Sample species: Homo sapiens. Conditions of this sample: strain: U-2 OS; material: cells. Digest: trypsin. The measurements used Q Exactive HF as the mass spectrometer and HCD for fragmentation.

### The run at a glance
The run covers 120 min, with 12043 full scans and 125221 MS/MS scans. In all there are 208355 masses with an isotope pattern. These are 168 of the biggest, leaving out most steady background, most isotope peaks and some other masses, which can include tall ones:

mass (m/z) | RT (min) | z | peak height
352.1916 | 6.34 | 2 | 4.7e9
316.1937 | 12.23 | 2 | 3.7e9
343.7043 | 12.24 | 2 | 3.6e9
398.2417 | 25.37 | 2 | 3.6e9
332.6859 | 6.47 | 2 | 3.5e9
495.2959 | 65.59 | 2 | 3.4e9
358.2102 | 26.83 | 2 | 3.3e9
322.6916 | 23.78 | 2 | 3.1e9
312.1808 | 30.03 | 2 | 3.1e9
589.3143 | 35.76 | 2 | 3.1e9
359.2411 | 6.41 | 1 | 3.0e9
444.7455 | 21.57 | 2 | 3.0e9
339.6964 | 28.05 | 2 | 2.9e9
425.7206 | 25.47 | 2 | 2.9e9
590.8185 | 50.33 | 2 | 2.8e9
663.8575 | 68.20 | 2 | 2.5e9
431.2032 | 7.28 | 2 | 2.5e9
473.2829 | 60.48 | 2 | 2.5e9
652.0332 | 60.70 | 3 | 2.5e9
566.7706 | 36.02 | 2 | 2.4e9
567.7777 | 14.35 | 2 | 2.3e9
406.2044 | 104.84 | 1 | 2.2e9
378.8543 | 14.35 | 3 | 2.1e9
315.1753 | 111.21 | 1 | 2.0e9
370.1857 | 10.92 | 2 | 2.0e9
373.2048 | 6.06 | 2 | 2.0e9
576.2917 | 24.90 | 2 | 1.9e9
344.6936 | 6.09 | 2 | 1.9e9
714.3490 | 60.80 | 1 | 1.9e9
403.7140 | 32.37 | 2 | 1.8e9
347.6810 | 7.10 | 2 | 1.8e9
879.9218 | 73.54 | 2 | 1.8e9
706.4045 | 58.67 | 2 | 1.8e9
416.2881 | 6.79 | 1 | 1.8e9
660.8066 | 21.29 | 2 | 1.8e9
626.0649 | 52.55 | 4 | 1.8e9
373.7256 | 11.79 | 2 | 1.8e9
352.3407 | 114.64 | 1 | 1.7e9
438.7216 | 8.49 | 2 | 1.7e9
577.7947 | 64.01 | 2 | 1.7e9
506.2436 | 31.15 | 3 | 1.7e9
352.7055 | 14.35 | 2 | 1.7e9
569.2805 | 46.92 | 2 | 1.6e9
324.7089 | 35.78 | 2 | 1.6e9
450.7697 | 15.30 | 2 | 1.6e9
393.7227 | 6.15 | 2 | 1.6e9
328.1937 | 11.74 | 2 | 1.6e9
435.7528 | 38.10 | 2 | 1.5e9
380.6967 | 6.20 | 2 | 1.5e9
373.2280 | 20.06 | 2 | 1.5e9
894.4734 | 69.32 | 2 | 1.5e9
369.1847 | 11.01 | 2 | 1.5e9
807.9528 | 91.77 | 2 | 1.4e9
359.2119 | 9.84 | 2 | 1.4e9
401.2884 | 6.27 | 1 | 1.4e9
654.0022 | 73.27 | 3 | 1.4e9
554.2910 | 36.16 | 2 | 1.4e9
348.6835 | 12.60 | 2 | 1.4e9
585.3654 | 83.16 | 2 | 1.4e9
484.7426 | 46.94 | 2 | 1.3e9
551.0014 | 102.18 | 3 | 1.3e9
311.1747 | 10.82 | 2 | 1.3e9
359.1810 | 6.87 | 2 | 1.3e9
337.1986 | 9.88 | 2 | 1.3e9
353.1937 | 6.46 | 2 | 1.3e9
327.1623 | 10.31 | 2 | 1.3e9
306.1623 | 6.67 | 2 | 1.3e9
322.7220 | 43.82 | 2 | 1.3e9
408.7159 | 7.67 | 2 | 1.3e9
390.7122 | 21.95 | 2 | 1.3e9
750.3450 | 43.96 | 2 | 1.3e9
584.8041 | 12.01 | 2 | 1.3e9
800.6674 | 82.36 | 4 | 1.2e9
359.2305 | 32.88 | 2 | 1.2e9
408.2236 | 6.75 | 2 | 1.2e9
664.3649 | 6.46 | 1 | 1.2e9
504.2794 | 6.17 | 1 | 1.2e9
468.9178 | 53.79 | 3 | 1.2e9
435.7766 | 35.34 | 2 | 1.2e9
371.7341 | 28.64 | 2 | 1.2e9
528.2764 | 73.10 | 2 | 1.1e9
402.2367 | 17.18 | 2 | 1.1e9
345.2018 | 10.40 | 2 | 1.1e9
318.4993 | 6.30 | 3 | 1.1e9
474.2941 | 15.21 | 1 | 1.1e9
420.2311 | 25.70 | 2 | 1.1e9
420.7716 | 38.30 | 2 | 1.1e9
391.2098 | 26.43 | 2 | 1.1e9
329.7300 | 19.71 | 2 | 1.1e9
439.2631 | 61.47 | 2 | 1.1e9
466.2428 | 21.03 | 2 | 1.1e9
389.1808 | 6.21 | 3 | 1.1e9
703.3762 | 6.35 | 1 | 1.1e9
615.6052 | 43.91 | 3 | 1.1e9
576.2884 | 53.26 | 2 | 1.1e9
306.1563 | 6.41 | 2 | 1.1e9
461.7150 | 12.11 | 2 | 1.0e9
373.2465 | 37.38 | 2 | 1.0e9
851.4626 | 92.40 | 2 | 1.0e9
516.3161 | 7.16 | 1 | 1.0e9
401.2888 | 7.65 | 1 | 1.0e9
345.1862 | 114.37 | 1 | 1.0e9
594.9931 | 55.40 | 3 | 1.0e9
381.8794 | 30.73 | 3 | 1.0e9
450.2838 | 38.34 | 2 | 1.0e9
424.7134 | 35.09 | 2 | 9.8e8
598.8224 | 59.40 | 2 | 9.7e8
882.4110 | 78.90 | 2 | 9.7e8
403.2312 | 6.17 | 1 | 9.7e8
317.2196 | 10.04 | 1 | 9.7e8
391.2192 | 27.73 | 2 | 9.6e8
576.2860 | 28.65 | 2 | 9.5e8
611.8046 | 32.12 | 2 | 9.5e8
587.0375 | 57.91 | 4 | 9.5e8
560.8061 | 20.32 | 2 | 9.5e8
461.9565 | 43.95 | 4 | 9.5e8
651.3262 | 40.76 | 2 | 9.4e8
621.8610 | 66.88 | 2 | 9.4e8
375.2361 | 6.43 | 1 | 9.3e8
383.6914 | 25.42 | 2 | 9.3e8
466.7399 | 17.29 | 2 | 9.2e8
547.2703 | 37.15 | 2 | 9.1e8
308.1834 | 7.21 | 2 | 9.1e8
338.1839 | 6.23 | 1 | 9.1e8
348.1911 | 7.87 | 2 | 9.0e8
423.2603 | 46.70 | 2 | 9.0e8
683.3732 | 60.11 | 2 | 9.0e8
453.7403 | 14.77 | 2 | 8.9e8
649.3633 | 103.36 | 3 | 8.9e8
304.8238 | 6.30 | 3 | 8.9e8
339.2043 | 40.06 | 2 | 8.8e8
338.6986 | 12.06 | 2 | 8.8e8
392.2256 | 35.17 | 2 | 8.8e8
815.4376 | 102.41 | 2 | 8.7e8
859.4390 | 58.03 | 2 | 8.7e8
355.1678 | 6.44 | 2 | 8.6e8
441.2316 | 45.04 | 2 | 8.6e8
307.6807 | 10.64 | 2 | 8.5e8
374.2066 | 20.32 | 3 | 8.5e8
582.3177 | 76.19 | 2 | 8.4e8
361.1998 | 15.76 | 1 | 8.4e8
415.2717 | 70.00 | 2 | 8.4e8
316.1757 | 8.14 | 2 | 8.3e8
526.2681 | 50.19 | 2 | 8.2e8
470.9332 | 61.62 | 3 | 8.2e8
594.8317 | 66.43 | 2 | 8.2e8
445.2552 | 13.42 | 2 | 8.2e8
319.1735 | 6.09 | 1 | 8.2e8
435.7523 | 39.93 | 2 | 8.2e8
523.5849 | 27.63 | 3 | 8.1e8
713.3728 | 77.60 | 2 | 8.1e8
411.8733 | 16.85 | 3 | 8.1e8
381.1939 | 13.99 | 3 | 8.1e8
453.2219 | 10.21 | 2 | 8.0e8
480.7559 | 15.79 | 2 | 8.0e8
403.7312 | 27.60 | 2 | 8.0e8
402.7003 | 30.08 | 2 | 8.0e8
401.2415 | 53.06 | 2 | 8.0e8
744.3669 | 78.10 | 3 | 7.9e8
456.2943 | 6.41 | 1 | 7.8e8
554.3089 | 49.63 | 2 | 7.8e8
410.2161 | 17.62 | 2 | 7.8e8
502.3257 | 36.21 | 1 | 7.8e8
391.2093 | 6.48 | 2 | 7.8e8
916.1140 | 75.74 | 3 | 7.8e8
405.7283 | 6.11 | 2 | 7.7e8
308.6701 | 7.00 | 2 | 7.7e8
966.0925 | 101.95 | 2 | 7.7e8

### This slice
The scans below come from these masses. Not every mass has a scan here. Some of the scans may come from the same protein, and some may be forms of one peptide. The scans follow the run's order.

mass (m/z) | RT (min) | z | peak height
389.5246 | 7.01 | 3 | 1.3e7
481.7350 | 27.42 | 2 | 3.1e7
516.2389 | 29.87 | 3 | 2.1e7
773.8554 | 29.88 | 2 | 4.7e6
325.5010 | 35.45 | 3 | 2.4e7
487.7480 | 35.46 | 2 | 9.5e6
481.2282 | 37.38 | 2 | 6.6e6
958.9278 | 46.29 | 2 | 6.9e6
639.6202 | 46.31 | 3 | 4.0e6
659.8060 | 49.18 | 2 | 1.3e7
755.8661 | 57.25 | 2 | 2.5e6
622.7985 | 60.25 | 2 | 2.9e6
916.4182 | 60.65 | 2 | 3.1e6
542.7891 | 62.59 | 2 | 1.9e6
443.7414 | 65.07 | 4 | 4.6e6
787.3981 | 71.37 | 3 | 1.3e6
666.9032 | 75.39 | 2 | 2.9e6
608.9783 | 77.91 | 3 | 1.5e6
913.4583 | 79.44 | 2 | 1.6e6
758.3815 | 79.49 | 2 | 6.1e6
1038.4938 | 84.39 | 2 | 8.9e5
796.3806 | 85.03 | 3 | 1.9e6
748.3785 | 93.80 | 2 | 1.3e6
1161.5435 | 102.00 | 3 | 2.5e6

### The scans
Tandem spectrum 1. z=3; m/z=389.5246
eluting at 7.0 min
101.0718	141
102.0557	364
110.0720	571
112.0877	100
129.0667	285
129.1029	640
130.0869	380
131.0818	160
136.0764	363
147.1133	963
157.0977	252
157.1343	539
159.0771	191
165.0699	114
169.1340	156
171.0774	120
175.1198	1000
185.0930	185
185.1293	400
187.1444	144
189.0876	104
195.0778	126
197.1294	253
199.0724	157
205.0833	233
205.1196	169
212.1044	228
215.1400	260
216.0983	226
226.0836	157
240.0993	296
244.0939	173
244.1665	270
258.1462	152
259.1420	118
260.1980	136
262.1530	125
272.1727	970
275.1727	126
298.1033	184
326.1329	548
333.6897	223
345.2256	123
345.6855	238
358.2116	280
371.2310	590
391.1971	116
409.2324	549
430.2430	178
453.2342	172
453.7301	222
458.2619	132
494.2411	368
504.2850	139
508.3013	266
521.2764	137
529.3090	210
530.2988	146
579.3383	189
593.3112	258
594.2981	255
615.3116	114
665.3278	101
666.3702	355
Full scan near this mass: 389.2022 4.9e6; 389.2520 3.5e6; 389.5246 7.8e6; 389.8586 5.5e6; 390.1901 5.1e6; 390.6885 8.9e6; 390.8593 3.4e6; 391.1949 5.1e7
Assignment: NEQESAVHPR, 99%
From: Drebrin-like protein (DBNL, Q9UJU6)
Annotated peaks: 101.0718: imm(Q), 102.0557: imm(E), 110.0720: imm(H), 112.0877: imm(R-NH3), 175.1198: y1, 205.1196: y3++, 216.0983: a2, 226.0836: b2-H2O, 244.0939: b2, 258.1462: int. SAV, 272.1727: y2, 333.6897: y6++, 409.2324: y3, 453.2342: y8-H2O++, 453.7301: y8-NH3++, 508.3013: y4, 579.3383: y5, 666.3702: y6

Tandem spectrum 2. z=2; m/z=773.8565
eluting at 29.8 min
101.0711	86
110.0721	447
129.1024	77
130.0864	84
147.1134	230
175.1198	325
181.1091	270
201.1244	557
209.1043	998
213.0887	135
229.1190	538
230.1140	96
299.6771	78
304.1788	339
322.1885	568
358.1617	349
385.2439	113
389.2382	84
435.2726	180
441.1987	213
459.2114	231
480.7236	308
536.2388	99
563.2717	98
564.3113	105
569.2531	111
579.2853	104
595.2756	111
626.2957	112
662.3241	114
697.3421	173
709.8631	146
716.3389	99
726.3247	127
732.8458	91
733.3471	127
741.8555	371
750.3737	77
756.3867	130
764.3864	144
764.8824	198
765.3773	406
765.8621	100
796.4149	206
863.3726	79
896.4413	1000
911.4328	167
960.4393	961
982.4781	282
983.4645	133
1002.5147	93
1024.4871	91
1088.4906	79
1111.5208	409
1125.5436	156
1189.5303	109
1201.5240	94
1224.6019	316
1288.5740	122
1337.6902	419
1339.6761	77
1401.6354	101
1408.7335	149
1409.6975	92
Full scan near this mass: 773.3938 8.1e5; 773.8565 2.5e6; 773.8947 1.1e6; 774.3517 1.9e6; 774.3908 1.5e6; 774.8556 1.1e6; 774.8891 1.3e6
Assignment: DLETQPHM[+15.9949]QEFR, 99%
From: Prolyl 3-hydroxylase 1 (P3H1, Q32P28)
Annotated peaks: 101.0711: imm(Q), 110.0721: imm(H), 175.1198: y1, 201.1244: a2, 229.1190: b2, 304.1788: y2-H2O, 322.1885: y2, 358.1617: b3, 441.1987: b4-H2O, 459.2114: b4, 480.7236: y7++, 536.2388: y8-NH3++, 569.2531: b5-H2O, 579.2853: y4, 595.2756: y9++, 662.3241: y5-CH4SO, 716.3389: y11++, 726.3247: y5, 741.8555: prec-CH4SO++, 863.3726: y6, 896.4413: y7-CH4SO, 960.4393: y7, 1088.4906: y8, 1125.5436: y9-CH4SO, 1189.5303: y9
Apparently also in the isolation window: HALLEADVAAHQDR (2+, m/z 773.40): 209.1043: b2, 435.2726: b4, 564.3113: b5, 697.3421: y6, 911.4328: y8, 982.4781: y9, 1111.5208: y10, 1224.6019: y11, 1337.6902: y12

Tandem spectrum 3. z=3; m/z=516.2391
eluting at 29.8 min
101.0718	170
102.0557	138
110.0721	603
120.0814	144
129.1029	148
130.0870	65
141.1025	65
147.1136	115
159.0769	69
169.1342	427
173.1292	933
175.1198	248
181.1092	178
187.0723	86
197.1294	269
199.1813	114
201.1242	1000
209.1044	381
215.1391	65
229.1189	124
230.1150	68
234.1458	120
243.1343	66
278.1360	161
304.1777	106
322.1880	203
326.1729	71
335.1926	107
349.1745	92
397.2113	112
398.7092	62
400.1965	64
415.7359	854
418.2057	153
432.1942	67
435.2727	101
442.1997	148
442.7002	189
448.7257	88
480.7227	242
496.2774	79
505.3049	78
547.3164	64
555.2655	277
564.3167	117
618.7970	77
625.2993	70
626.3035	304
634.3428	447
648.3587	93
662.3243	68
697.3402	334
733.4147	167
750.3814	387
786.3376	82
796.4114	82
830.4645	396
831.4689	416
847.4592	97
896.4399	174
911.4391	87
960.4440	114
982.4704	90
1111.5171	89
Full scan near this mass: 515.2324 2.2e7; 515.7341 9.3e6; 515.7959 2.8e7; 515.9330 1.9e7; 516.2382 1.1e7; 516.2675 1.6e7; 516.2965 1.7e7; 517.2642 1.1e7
Same neutral mass as scan 2, in a different charge state and at about the same time. Shared peaks include scan 2's b2, y1, y2, y7 and y7++.
Assignment: DLETQPHM[+15.9949]QEFR, 90%
From: Prolyl 3-hydroxylase 1 (P3H1, Q32P28)
Annotated peaks: 101.0718: imm(Q), 102.0557: imm(E), 110.0721: imm(H), 120.0814: imm(F), 175.1198: y1, 201.1242: a2, 229.1189: b2, 304.1777: y2-H2O, 322.1880: y2, 400.1965: y6-CH4SO++, 432.1942: y6++, 448.7257: y7-CH4SO++, 480.7227: y7++, 662.3243: y5-CH4SO, 896.4399: y7-CH4SO, 960.4440: y7
Apparently also in the isolation window: HALLEADVAAHQDR (3+, m/z 515.93): 209.1044: b2, 418.2057: y3, 435.2727: b4, 555.2655: y4, 564.3167: b5, 626.3035: y5, 697.3402: y6, 750.3814: b7, 796.4114: y7, 911.4391: y8, 982.4704: y9, 1111.5171: y10

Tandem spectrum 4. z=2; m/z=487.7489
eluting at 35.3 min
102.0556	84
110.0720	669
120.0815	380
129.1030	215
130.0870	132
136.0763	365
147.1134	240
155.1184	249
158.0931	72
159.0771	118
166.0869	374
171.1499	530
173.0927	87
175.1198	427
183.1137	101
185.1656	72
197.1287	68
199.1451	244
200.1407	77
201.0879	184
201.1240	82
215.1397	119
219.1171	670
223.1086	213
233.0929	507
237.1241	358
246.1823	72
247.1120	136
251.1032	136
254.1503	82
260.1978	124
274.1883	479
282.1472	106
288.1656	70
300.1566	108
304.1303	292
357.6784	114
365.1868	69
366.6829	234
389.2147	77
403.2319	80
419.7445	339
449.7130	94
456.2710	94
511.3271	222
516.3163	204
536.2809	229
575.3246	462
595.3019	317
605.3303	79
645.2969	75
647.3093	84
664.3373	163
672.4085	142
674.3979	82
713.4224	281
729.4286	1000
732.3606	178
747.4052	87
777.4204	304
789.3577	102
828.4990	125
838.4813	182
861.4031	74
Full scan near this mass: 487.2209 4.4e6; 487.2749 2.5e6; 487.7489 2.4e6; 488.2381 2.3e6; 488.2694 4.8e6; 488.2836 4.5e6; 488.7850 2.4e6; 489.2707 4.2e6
Assignment: IEHSFWR, 99%
From: DNA damage-binding protein 1 (DDB1, Q16531)
Annotated peaks: 102.0556: imm(E), 110.0720: imm(H), 120.0815: imm(F), 158.0931: y1-NH3, 175.1198: y1, 215.1397: a2, 357.6784: y5-H2O++, 366.6829: y5++, 595.3019: y4, 732.3606: y5, 861.4031: y6
Apparently also in the isolation window: M[+15.9949]VGGVLVER (2+, m/z 488.27): 247.1120: b2, 403.2319: y3, 516.3163: y4, 672.4085: y6, 729.4286: y7, 828.4990: y8

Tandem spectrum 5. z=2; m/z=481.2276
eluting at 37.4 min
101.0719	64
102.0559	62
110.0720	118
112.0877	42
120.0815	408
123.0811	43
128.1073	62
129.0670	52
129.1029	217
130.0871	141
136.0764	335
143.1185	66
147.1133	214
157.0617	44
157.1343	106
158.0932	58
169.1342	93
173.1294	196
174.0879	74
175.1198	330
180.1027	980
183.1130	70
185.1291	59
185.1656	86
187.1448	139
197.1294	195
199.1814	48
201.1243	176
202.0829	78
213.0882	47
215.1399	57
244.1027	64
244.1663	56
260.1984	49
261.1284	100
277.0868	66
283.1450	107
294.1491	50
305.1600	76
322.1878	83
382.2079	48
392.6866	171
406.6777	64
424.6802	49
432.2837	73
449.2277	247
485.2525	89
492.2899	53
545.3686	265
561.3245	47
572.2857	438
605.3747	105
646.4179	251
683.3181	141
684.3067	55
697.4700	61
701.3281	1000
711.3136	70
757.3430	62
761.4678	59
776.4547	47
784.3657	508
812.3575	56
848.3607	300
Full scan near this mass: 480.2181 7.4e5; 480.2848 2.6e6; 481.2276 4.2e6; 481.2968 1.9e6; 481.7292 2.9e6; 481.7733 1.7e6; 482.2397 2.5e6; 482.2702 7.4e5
Assignment: IM[+15.9949]ESYFR, 99%
From: Prolyl 3-hydroxylase 1 (P3H1, Q32P28)
Annotated peaks: 102.0559: imm(E), 112.0877: imm(R-NH3), 120.0815: imm(F), 136.0764: imm(Y), 158.0932: y1-NH3, 175.1198: y1, 197.1294: b2-CH4SO, 261.1284: b2, 305.1600: y2-NH3, 322.1878: y2, 392.6866: y6-CH4SO++, 424.6802: y6++, 449.2277: prec-CH4SO++, 485.2525: y3, 572.2857: y4, 683.3181: y5-H2O, 684.3067: y5-NH3, 701.3281: y5, 784.3657: y6-CH4SO, 848.3607: y6

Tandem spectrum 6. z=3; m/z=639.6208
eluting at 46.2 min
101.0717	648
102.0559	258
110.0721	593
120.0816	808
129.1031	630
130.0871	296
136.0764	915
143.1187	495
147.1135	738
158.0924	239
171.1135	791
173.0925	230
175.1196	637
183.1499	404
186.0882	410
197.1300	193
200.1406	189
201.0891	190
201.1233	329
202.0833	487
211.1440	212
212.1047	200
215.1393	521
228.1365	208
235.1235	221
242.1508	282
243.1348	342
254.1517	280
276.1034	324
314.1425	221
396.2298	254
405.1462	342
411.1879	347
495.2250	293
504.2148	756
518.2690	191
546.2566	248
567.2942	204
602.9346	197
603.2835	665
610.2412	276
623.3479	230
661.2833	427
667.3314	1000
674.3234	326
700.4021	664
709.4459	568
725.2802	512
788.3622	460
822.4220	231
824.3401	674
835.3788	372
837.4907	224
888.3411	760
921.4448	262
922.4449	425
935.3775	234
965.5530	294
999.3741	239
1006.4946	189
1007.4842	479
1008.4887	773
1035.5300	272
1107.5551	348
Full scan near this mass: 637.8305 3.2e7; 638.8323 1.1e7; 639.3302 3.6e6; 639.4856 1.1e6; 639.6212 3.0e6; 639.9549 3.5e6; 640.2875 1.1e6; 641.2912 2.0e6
Assignment: M[+15.9949]QEVVANLQYDDGSGM[+15.9949]K, 99%
From: DNA damage-binding protein 1 (DDB1, Q16531)
Annotated peaks: 101.0717: imm(Q), 102.0559: imm(E), 129.1031: y1-H2O, 130.0871: y1-NH3, 136.0764: imm(Y), 147.1135: y1, 202.0833: int. GSG, 212.1047: b2-CH4SO, 276.1034: b2, 405.1462: b3, 495.2250: y5, 504.2148: b4, 546.2566: y6-CH4SO, 603.2835: b5, 661.2833: y7-CH4SO, 674.3234: b6, 725.2802: y7, 788.3622: b7, 824.3401: y8-CH4SO, 888.3411: y8, 999.3741: y9-NH3

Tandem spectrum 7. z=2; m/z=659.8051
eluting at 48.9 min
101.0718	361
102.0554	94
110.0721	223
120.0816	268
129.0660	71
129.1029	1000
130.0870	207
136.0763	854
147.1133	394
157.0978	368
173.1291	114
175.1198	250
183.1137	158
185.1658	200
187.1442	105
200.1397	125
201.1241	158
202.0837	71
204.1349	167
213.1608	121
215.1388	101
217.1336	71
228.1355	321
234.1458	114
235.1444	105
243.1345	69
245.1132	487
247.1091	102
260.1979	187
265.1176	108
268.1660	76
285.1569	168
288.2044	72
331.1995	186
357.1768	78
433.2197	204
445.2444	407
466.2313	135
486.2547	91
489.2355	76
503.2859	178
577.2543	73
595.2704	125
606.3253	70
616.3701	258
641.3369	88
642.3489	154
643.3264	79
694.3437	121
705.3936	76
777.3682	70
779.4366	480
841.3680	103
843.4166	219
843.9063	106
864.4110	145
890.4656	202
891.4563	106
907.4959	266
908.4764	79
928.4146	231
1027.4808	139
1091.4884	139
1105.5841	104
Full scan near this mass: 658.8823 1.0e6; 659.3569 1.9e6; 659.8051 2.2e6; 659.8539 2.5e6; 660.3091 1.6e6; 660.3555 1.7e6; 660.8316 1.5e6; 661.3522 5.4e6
Assignment: GAVYSM[+15.9949]VEFN[+0.9840]GK, 95%
From: DNA damage-binding protein 1 (DDB1, Q16531)
Annotated peaks: 101.0718: a2, 102.0554: imm(E), 120.0816: imm(F), 129.0660: b2, 129.1029: y1-H2O, 130.0870: y1-NH3, 136.0763: imm(Y), 147.1133: y1, 200.1397: a3, 204.1349: y2, 228.1355: b3, 466.2313: y4, 577.2543: y5-H2O, 595.2704: y5, 694.3437: y6, 841.3680: y7, 864.4110: y8-CH4SO, 928.4146: y8, 1027.4808: y9-CH4SO, 1091.4884: y9

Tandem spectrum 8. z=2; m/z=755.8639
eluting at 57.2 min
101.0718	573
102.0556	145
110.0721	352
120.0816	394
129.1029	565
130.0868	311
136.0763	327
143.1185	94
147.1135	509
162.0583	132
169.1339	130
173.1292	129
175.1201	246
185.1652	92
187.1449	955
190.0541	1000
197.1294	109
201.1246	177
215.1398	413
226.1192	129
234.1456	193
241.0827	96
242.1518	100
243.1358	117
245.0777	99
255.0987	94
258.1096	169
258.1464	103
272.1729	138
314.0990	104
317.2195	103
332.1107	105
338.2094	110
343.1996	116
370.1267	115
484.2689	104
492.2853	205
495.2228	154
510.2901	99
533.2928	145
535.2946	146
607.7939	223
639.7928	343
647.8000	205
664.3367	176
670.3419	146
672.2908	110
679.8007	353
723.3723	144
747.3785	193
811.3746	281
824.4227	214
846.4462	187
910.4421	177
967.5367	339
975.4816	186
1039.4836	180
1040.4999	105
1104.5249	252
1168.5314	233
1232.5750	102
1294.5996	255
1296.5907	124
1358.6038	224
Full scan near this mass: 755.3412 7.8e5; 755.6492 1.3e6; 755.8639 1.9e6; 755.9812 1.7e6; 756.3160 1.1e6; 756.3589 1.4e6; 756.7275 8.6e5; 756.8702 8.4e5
Assignment: TLQEEVM[+15.9949]EAM[+15.9949]GIK, 99%
From: Large ribosomal subunit protein uL24m (MRPL24, Q96A35)
Annotated peaks: 101.0718: imm(Q), 102.0556: imm(E), 129.1029: y1-H2O, 130.0868: y1-NH3, 147.1135: y1, 187.1449: a2, 197.1294: b2-H2O, 215.1398: b2, 317.2195: y3, 343.1996: b3, 535.2946: y5, 639.7928: y11-H2O++, 664.3367: y6, 747.3785: y7-CH4SO, 811.3746: y7, 846.4462: y8-CH4SO, 910.4421: y8, 975.4816: y9-CH4SO, 1039.4836: y9, 1104.5249: y10-CH4SO, 1168.5314: y10, 1296.5907: y11

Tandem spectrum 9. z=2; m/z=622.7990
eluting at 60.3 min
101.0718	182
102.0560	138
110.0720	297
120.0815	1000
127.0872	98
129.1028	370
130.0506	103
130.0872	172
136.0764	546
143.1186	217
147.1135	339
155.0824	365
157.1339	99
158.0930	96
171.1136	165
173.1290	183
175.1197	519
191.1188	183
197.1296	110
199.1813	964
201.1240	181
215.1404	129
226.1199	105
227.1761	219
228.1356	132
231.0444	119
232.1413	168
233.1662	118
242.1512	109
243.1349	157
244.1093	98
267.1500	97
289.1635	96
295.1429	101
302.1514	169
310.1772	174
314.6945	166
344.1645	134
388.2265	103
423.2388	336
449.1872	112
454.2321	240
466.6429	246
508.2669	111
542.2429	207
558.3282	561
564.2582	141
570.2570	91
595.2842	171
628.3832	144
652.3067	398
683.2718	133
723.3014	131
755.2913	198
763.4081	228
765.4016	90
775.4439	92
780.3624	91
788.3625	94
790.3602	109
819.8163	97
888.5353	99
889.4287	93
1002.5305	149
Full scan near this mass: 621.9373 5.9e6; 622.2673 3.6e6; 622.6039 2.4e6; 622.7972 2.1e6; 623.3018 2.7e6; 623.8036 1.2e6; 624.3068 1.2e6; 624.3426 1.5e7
Assignment: unidentified

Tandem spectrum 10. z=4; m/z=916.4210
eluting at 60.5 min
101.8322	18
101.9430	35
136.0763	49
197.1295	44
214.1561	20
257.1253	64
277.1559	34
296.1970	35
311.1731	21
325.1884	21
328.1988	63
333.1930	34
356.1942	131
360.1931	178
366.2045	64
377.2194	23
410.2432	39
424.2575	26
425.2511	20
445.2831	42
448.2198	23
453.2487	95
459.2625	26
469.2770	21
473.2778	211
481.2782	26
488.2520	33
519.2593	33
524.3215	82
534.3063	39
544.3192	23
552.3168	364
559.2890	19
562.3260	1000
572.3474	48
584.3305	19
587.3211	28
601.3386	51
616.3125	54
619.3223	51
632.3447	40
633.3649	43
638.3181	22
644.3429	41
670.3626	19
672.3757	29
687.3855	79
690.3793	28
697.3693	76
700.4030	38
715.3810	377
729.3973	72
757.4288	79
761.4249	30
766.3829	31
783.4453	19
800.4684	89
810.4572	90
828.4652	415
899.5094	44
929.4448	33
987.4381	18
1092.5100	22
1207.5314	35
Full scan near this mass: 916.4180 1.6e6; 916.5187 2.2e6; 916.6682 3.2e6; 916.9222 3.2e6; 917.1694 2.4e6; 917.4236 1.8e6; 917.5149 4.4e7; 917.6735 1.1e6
Assignment: AVAAAHTFFVGNPEHMEM[+31.9898]QQNLDYYQTM[+15.9949]SGVK, 15% or AVAAAHTFFVGNPEHM[+31.9898]EMQQNLDYYQTM[+15.9949]SGVK, 15%
The fragments leave the site open.
From: Prolyl 3-hydroxylase 1 (P3H1, Q32P28), if the peptide is right
Annotated peaks under the best match: 136.0763: imm(Y), 214.1561: a3, 473.2778: y5-CH4SO, 519.2593: y5-H2O, 638.3181: y6, 766.3829: y7, 929.4448: y8, 1092.5100: y9, 1207.5314: y10

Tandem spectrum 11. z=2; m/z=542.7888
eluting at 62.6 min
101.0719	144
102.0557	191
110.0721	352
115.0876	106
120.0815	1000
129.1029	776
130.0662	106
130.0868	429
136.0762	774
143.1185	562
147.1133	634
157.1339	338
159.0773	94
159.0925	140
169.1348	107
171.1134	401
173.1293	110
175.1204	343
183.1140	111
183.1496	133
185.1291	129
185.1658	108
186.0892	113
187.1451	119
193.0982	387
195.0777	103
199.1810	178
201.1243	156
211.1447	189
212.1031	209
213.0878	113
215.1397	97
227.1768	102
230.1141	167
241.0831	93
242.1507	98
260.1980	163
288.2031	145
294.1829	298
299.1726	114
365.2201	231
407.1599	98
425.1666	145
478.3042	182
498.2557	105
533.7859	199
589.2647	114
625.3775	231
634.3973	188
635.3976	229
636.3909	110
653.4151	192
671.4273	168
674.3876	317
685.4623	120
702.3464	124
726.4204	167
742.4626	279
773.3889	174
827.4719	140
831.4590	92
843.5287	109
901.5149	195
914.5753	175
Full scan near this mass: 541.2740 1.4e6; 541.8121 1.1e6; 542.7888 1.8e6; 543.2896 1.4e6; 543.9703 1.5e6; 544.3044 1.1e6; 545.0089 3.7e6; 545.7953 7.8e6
Assignment: QETTFLAFK, 99%
From: Integrator complex subunit 12 (INTS12, Q96CB8)
Annotated peaks: 101.0719: a1, 102.0557: imm(E), 120.0815: imm(F), 129.1029: y1-H2O, 130.0868: y1-NH3, 147.1133: y1, 230.1141: a2, 241.0831: b2-NH3, 294.1829: y2, 365.2201: y3, 478.3042: y4, 533.7859: prec-H2O++, 589.2647: b5-H2O, 625.3775: y5, 702.3464: b6-H2O, 726.4204: y6, 773.3889: b7-H2O, 827.4719: y7
Apparently also in the isolation window: AVASAAAALVLK (2+, m/z 542.84): 171.1134: b2, 242.1507: b3, 260.1980: y2, 685.4623: y7, 843.5287: y9, 914.5753: y10

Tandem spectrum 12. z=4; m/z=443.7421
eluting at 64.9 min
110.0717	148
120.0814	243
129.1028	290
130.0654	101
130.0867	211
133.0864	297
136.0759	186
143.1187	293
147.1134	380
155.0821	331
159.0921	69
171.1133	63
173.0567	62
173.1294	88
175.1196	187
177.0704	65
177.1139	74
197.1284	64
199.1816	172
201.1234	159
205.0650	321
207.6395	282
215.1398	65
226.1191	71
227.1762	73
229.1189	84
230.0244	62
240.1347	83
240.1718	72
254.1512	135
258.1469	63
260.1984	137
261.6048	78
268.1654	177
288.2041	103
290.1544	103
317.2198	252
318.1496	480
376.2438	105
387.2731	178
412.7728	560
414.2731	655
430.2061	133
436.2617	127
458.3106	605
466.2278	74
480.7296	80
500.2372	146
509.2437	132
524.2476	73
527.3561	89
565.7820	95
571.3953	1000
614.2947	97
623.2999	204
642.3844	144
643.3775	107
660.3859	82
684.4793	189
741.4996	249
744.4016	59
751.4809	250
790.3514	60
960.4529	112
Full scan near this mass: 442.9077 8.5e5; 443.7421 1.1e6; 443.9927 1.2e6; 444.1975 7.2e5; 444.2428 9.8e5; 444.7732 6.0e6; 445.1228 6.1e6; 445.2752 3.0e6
Assignment: N[+0.9840]GIGIHEHASIDLPGIK, 95%
From: DNA damage-binding protein 1 (DDB1, Q16531)
Annotated peaks: 110.0717: imm(H), 129.1028: y1-H2O, 130.0867: y1-NH3, 147.1134: y1, 173.0567: b2, 207.6395: y4++, 258.1469: a3, 260.1984: y2, 268.1654: int. LPG, 317.2198: y3, 414.2731: y4, 430.2061: b8++, 500.2372: b10-H2O++, 509.2437: b10++, 527.3561: y5, 565.7820: b11++, 614.2947: b12-H2O++, 623.2999: b12++, 642.3844: y6

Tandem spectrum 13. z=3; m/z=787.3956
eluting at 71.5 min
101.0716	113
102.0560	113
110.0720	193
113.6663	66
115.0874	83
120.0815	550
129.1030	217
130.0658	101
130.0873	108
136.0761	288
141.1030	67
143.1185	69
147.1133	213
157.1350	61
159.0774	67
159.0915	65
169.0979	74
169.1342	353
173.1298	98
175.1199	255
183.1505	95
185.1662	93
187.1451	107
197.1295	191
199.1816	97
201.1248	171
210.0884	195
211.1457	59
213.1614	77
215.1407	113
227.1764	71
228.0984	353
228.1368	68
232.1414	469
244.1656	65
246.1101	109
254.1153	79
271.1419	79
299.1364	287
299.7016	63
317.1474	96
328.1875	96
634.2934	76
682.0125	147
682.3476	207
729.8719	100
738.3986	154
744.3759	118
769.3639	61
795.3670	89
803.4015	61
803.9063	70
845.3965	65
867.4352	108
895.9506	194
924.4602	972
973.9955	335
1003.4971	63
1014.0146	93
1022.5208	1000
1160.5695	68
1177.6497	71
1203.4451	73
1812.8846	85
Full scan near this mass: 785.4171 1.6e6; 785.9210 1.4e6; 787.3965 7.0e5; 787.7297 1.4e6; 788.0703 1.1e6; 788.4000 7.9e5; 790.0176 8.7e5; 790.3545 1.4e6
Assignment: GSTAPVGGGAFPTIVEREPW[+3.9949]DGR, 85%
From: Protein disulfide-isomerase A6 (PDIA6, Q15084)
Annotated peaks: 102.0560: imm(E), 120.0815: imm(F), 141.1030: int. AP-CO, 159.0915: imm(W), 169.0979: int. AP, 169.1342: int. PV-CO, 175.1199: y1, 185.1662: int. IV-CO, 187.1451: int. TI-CO, 197.1295: int. PV, 213.1614: int. IV, 215.1407: int. TI, 228.0984: b3-H2O, 232.1414: y2, 246.1101: b3, 271.1419: int. VGGG, 299.1364: b4-H2O, 317.1474: b4, 634.2934: y5, 729.8719: y12++, 803.4015: y13++, 803.9063: y13++ iso1, 867.4352: y15++, 895.9506: y16++, 924.4602: y17++, 973.9955: y18++, 1014.0146: y19-NH3++, 1022.5208: y19++

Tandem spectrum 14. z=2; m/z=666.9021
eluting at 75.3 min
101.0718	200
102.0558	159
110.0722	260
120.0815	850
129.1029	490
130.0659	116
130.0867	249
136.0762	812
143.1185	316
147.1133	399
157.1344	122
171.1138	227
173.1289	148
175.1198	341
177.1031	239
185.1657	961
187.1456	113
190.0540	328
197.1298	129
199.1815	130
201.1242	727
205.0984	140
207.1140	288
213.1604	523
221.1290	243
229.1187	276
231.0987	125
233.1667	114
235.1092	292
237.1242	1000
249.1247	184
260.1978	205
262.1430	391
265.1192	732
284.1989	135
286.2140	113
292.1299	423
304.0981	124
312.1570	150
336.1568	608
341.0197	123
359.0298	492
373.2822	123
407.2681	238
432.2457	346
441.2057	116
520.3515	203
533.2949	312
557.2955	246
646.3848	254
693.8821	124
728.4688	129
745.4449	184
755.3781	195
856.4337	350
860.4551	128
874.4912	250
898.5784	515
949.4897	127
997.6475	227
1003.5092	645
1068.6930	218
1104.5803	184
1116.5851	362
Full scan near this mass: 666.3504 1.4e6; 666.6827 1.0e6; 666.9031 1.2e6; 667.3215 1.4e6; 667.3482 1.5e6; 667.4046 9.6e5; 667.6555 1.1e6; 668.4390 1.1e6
Assignment: TYAVGIQQVLLK, 99%
From: Importin-8 (IPO8, O15397)
Annotated peaks: 101.0718: imm(Q), 129.1029: y1-H2O, 130.0867: y1-NH3, 136.0762: imm(Y), 147.1133: y1, 237.1242: a2, 260.1978: y2, 265.1192: b2, 336.1568: b3, 373.2822: y3, 728.4688: y6, 898.5784: y8, 997.6475: y9
Apparently also in the isolation window: IVAYSSM[+15.9949]ILFTSLNHER (3+, m/z 666.35): 175.1198: y1, 213.1604: b2, 284.1989: b3, 755.3781: y6, 856.4337: y7, 1116.5851: y9

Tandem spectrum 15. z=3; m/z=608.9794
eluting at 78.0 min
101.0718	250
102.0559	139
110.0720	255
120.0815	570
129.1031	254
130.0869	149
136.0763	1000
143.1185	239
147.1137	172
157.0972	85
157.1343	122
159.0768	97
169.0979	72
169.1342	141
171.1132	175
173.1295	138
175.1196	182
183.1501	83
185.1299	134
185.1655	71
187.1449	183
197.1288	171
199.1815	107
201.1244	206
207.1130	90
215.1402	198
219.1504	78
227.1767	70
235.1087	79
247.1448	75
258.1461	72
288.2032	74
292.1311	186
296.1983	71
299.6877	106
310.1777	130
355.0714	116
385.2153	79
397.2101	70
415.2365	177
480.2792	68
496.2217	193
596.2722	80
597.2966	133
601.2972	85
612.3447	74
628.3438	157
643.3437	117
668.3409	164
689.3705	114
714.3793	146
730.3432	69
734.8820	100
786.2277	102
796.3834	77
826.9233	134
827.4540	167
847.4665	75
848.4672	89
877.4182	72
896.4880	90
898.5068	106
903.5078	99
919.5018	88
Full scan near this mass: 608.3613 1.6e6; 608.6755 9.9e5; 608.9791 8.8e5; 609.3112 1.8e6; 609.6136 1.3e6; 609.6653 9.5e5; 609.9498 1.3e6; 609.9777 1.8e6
Assignment: EGGPLLYEGISLTM[+15.9949]NSK, 60%
From: Prolyl 3-hydroxylase 1 (P3H1, Q32P28), if the peptide is right
Annotated peaks: 102.0559: a1, 129.1031: y1-H2O, 130.0869: y1-NH3, 136.0763: imm(Y), 147.1137: y1, 159.0768: a2, 596.2722: y5, 796.3834: y7

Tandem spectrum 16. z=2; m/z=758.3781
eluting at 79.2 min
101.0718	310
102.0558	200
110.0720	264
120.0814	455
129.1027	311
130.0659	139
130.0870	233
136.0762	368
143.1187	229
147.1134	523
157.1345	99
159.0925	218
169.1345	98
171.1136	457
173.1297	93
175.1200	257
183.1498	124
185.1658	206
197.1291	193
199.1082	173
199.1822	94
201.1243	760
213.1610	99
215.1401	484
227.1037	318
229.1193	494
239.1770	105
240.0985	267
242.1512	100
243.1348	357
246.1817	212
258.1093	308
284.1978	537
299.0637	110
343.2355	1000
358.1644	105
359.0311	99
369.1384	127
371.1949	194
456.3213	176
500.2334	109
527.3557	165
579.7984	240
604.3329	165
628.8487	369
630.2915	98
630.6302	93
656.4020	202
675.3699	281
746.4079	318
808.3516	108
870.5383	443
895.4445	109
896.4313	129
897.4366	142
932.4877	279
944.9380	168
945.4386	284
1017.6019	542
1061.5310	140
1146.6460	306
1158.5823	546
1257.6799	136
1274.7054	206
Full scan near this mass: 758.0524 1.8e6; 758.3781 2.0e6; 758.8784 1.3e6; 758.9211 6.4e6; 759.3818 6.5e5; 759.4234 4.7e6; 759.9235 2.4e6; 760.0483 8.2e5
Assignment: N[+0.9840]LEPEWAAAASEVK, 98%
From: Protein disulfide-isomerase A6 (PDIA6, Q15084)
Annotated peaks: 102.0558: imm(E), 129.1027: y1-H2O, 130.0870: y1-NH3, 147.1134: y1, 159.0925: imm(W), 201.1243: a2, 229.1193: b2, 246.1817: y2, 358.1644: b3, 579.7984: y11++, 604.3329: y6, 675.3699: y7, 746.4079: y8, 932.4877: y9, 1061.5310: y10, 1158.5823: y11

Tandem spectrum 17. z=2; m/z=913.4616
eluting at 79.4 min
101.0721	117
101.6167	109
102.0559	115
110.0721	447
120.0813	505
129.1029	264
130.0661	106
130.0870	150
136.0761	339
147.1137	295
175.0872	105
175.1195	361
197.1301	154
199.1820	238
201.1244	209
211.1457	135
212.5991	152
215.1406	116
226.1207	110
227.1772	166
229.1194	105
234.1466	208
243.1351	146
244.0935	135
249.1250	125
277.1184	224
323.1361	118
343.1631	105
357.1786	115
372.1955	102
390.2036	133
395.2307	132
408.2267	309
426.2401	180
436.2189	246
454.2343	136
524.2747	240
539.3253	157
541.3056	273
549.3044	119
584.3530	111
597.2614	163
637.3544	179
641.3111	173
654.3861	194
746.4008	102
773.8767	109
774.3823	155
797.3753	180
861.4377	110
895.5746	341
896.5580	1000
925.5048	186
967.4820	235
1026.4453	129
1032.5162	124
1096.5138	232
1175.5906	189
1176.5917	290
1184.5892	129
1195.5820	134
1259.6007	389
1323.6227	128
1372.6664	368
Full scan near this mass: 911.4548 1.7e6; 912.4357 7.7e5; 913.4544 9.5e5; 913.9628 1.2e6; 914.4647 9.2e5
Assignment: EGGPLLYEGISLTM[+15.9949]N[+0.9840]SK, 90%
From: Prolyl 3-hydroxylase 1 (P3H1, Q32P28)
Annotated peaks: 102.0559: a1, 129.1029: y1-H2O, 130.0870: y1-NH3, 136.0761: imm(Y), 147.1137: y1, 234.1466: y2, 244.0935: b3, 323.1361: b4-H2O, 426.2401: a5, 436.2189: b5-H2O, 454.2343: b5, 549.3044: b6-H2O, 597.2614: y5, 797.3753: y7, 967.4820: y9, 1096.5138: y10, 1259.6007: y11, 1372.6664: y12

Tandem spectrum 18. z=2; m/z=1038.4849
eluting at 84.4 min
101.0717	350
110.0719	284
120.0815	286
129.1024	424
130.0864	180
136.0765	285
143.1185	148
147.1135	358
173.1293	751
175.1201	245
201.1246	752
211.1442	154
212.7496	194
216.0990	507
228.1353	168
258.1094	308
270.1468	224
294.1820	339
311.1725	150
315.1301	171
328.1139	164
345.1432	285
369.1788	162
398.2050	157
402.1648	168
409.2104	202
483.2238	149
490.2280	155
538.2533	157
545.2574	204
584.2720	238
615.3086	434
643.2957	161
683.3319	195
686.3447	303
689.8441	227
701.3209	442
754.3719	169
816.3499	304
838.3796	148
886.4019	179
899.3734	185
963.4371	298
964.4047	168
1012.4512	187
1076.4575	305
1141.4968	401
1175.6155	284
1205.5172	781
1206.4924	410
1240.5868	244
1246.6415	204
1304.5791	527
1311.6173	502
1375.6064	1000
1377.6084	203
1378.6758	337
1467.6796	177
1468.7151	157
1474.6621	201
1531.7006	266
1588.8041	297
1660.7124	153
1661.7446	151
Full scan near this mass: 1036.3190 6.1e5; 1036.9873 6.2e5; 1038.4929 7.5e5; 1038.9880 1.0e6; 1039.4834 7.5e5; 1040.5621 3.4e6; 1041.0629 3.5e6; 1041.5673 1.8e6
Assignment: SLSQEGVAVEIM[+15.9949]DYEDFK, 99%
From: DNA dC->dU-editing enzyme APOBEC-3C (APOBEC3C, Q9NRW3)
Annotated peaks: 101.0717: imm(Q), 120.0815: imm(F), 129.1024: y1-H2O, 130.0864: y1-NH3, 136.0765: imm(Y), 147.1135: y1, 173.1293: a2, 201.1246: b2, 216.0990: int. SQ, 228.1353: int. GVA, 258.1094: int. QE, 270.1468: b3-H2O, 294.1820: y2, 315.1301: int. QEG, 345.1432: int. SQE, 398.2050: b4-H2O, 402.1648: int. SQEG, 409.2104: y3, 538.2533: y4, 545.2574: b5, 584.2720: b6-H2O, 683.3319: b7-H2O, 701.3209: y5, 754.3719: b8-H2O, 816.3499: y6, 886.4019: y15-NH3++, 1076.4575: y8, 1205.5172: y9, 1240.5868: y10-CH4SO, 1304.5791: y10, 1311.6173: y11-CH4SO, 1375.6064: y11, 1474.6621: y12, 1531.7006: y13

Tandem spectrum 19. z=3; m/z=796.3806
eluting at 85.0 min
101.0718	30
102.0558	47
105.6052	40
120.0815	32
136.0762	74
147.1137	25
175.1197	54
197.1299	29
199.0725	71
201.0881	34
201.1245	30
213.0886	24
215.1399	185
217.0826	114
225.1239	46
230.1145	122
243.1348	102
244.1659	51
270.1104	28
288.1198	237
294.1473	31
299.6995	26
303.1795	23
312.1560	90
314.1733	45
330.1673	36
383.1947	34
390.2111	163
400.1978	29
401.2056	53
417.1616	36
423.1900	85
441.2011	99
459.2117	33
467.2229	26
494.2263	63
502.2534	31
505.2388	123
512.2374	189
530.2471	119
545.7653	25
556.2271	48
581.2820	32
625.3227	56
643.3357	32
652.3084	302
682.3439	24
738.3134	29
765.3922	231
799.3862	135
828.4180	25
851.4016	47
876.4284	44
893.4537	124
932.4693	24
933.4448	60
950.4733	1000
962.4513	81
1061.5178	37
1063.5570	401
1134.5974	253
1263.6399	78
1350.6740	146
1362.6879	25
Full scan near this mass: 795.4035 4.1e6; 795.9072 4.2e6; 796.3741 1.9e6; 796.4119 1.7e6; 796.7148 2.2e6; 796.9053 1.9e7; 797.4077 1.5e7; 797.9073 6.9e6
Assignment: DPNTYFIVGTAM[+15.9949]VYPEEAEPK, 90%
From: DNA damage-binding protein 1 (DDB1, Q16531)
Annotated peaks: 102.0558: imm(E), 120.0815: imm(F), 136.0762: imm(Y), 147.1137: y1, 213.0886: b2, 230.1145: int. GTA, 244.1659: y2, 400.1978: y7++, 556.2271: int. PEEAE, 738.3134: b6, 799.3862: y7, 851.4016: b7, 933.4448: b8-NH3, 950.4733: b8, 962.4513: y8, 1061.5178: y9
Apparently also in the isolation window: ELSEALGQIFDSQR (2+, m/z 796.91): 175.1197: y1, 243.1348: b2, 303.1795: y2, 330.1673: b3, 390.2111: y3, 459.2117: b4, 505.2388: y4, 530.2471: b5, 643.3357: b6, 652.3084: y5, 765.3922: y6, 828.4180: b8, 893.4537: y7, 1063.5570: y9, 1134.5974: y10, 1263.6399: y11, 1350.6740: y12

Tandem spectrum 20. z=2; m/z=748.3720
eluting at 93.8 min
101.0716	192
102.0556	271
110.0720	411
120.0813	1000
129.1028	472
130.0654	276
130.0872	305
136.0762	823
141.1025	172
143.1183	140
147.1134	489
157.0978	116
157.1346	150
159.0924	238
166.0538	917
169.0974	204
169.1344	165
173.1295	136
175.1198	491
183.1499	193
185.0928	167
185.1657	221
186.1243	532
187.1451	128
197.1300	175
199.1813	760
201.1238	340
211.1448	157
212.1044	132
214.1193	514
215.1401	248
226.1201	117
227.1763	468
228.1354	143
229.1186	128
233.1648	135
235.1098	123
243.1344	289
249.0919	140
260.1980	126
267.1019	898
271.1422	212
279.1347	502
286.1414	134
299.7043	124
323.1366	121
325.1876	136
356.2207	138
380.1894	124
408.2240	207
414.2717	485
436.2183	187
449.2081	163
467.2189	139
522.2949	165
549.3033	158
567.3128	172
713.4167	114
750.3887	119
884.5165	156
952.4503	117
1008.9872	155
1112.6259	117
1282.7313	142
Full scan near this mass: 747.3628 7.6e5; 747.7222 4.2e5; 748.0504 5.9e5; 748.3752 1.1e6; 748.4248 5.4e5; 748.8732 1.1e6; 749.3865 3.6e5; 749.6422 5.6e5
Assignment: EGGPLLYEGISLTM[+15.9949], 90%
From: Prolyl 3-hydroxylase 1 (P3H1, Q32P28)
Annotated peaks: 102.0556: a1, 136.0762: imm(Y), 166.0538: y1, 212.1044: int. GGP, 249.0919: y2-H2O, 267.1019: y2, 323.1366: b4-H2O, 325.1876: int. GGPL, 380.1894: y3, 436.2183: b5-H2O, 449.2081: y4-H2O, 467.2189: y4, 549.3033: b6-H2O, 567.3128: b6

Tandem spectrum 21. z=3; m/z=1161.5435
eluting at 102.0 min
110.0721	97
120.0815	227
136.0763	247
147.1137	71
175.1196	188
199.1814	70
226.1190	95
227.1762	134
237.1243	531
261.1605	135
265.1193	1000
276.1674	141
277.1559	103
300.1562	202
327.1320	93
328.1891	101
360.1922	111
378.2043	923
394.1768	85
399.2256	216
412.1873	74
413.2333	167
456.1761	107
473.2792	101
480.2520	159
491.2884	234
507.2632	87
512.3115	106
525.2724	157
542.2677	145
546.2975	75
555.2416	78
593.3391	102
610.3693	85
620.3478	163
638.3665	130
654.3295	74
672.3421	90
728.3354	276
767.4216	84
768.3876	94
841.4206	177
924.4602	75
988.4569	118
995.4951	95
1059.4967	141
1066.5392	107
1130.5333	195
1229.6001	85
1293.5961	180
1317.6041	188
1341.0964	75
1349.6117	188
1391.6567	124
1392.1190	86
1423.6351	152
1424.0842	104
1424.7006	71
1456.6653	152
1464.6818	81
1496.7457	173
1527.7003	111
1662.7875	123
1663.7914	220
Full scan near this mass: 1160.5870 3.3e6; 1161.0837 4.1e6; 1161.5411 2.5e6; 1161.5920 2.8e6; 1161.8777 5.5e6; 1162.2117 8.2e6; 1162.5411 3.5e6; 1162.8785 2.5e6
Assignment: TYLLFFPNDEVM[+15.9949]NQNLAYYAAM[+15.9949]LGEEHTR, 99%
From: Prolyl 3-hydroxylase 1 (P3H1, Q32P28)
Annotated peaks: 110.0721: imm(H), 120.0815: imm(F), 136.0763: imm(Y), 175.1196: y1, 199.1814: int. LL-CO, 227.1762: int. LL, 237.1243: a2, 261.1605: int. LF, 265.1193: b2, 276.1674: y2, 277.1559: int. YL, 300.1562: int. LGE, 327.1320: int. PND, 360.1922: b3-H2O, 378.2043: b3, 456.1761: int. PNDE, 473.2792: b4-H2O, 491.2884: b4, 542.2677: y4, 555.2416: int. PNDEV, 620.3478: b5-H2O, 728.3354: y6, 767.4216: b6-H2O, 841.4206: y7, 924.4602: y8-CH4SO, 988.4569: y8, 995.4951: y9-CH4SO, 1059.4967: y9, 1066.5392: y10-CH4SO, 1130.5333: y10, 1229.6001: y11-CH4SO, 1293.5961: y11, 1317.6041: y23-CH4SO++, 1341.0964: y23-NH3++, 1349.6117: y23++, 1456.6653: y12, 1527.7003: y13

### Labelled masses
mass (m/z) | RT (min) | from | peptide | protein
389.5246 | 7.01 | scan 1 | NEQESAVHPR | DBNL
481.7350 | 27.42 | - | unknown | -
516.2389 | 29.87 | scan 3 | DLETQPHM[+15.9949]QEFR | P3H1
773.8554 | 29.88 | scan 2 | DLETQPHM[+15.9949]QEFR | P3H1
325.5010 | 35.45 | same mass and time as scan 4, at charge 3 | IEHSFWR | DDB1
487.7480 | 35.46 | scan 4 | IEHSFWR | DDB1
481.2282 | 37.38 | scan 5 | IM[+15.9949]ESYFR | P3H1
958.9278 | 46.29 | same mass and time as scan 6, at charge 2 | M[+15.9949]QEVVANLQYDDGSGM[+15.9949]K | DDB1
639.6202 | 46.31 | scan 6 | M[+15.9949]QEVVANLQYDDGSGM[+15.9949]K | DDB1
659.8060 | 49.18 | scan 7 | GAVYSM[+15.9949]VEFN[+0.9840]GK | DDB1
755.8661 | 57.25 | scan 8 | TLQEEVM[+15.9949]EAM[+15.9949]GIK | MRPL24
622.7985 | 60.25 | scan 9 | unknown | -
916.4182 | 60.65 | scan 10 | AVAAAHTFFVGNPEHMEM[+31.9898]QQNLDYYQTM[+15.9949]SGVK (only a guess) | P3H1, if the peptide is right
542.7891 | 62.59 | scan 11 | QETTFLAFK | INTS12
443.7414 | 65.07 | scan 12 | N[+0.9840]GIGIHEHASIDLPGIK | DDB1
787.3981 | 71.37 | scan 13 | GSTAPVGGGAFPTIVEREPW[+3.9949]DGR | PDIA6
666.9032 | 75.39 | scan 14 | TYAVGIQQVLLK | IPO8
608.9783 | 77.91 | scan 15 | EGGPLLYEGISLTM[+15.9949]NSK (uncertain) | P3H1, if the peptide is right
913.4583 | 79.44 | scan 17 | EGGPLLYEGISLTM[+15.9949]N[+0.9840]SK | P3H1
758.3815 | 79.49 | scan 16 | N[+0.9840]LEPEWAAAASEVK | PDIA6
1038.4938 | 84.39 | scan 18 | SLSQEGVAVEIM[+15.9949]DYEDFK | APOBEC3C
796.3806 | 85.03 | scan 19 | DPNTYFIVGTAM[+15.9949]VYPEEAEPK | DDB1
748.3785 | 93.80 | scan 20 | EGGPLLYEGISLTM[+15.9949] | P3H1
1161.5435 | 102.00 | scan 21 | TYLLFFPNDEVM[+15.9949]NQNLAYYAAM[+15.9949]LGEEHTR | P3H1

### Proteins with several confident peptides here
- Scans 2, 3, 5, 17, 20 and 21: 5 peptides of Prolyl 3-hydroxylase 1 (P3H1, Q32P28). These scans cover residues 199-210, 326-354, 448-464 and 548-554 of its 736 residues. Scans 10 and 15 may belong here too.
- Scans 4, 6, 7, 12 and 19: 5 peptides of DNA damage-binding protein 1 (DDB1, Q16531). These scans cover residues 392-408, 824-844, 868-879, 1068-1074 and 1105-1121 of its 1140 residues.
- Scans 13 and 16: 2 peptides of Protein disulfide-isomerase A6 (PDIA6, Q15084). These scans cover residues 195-208 and 393-415 of its 440 residues.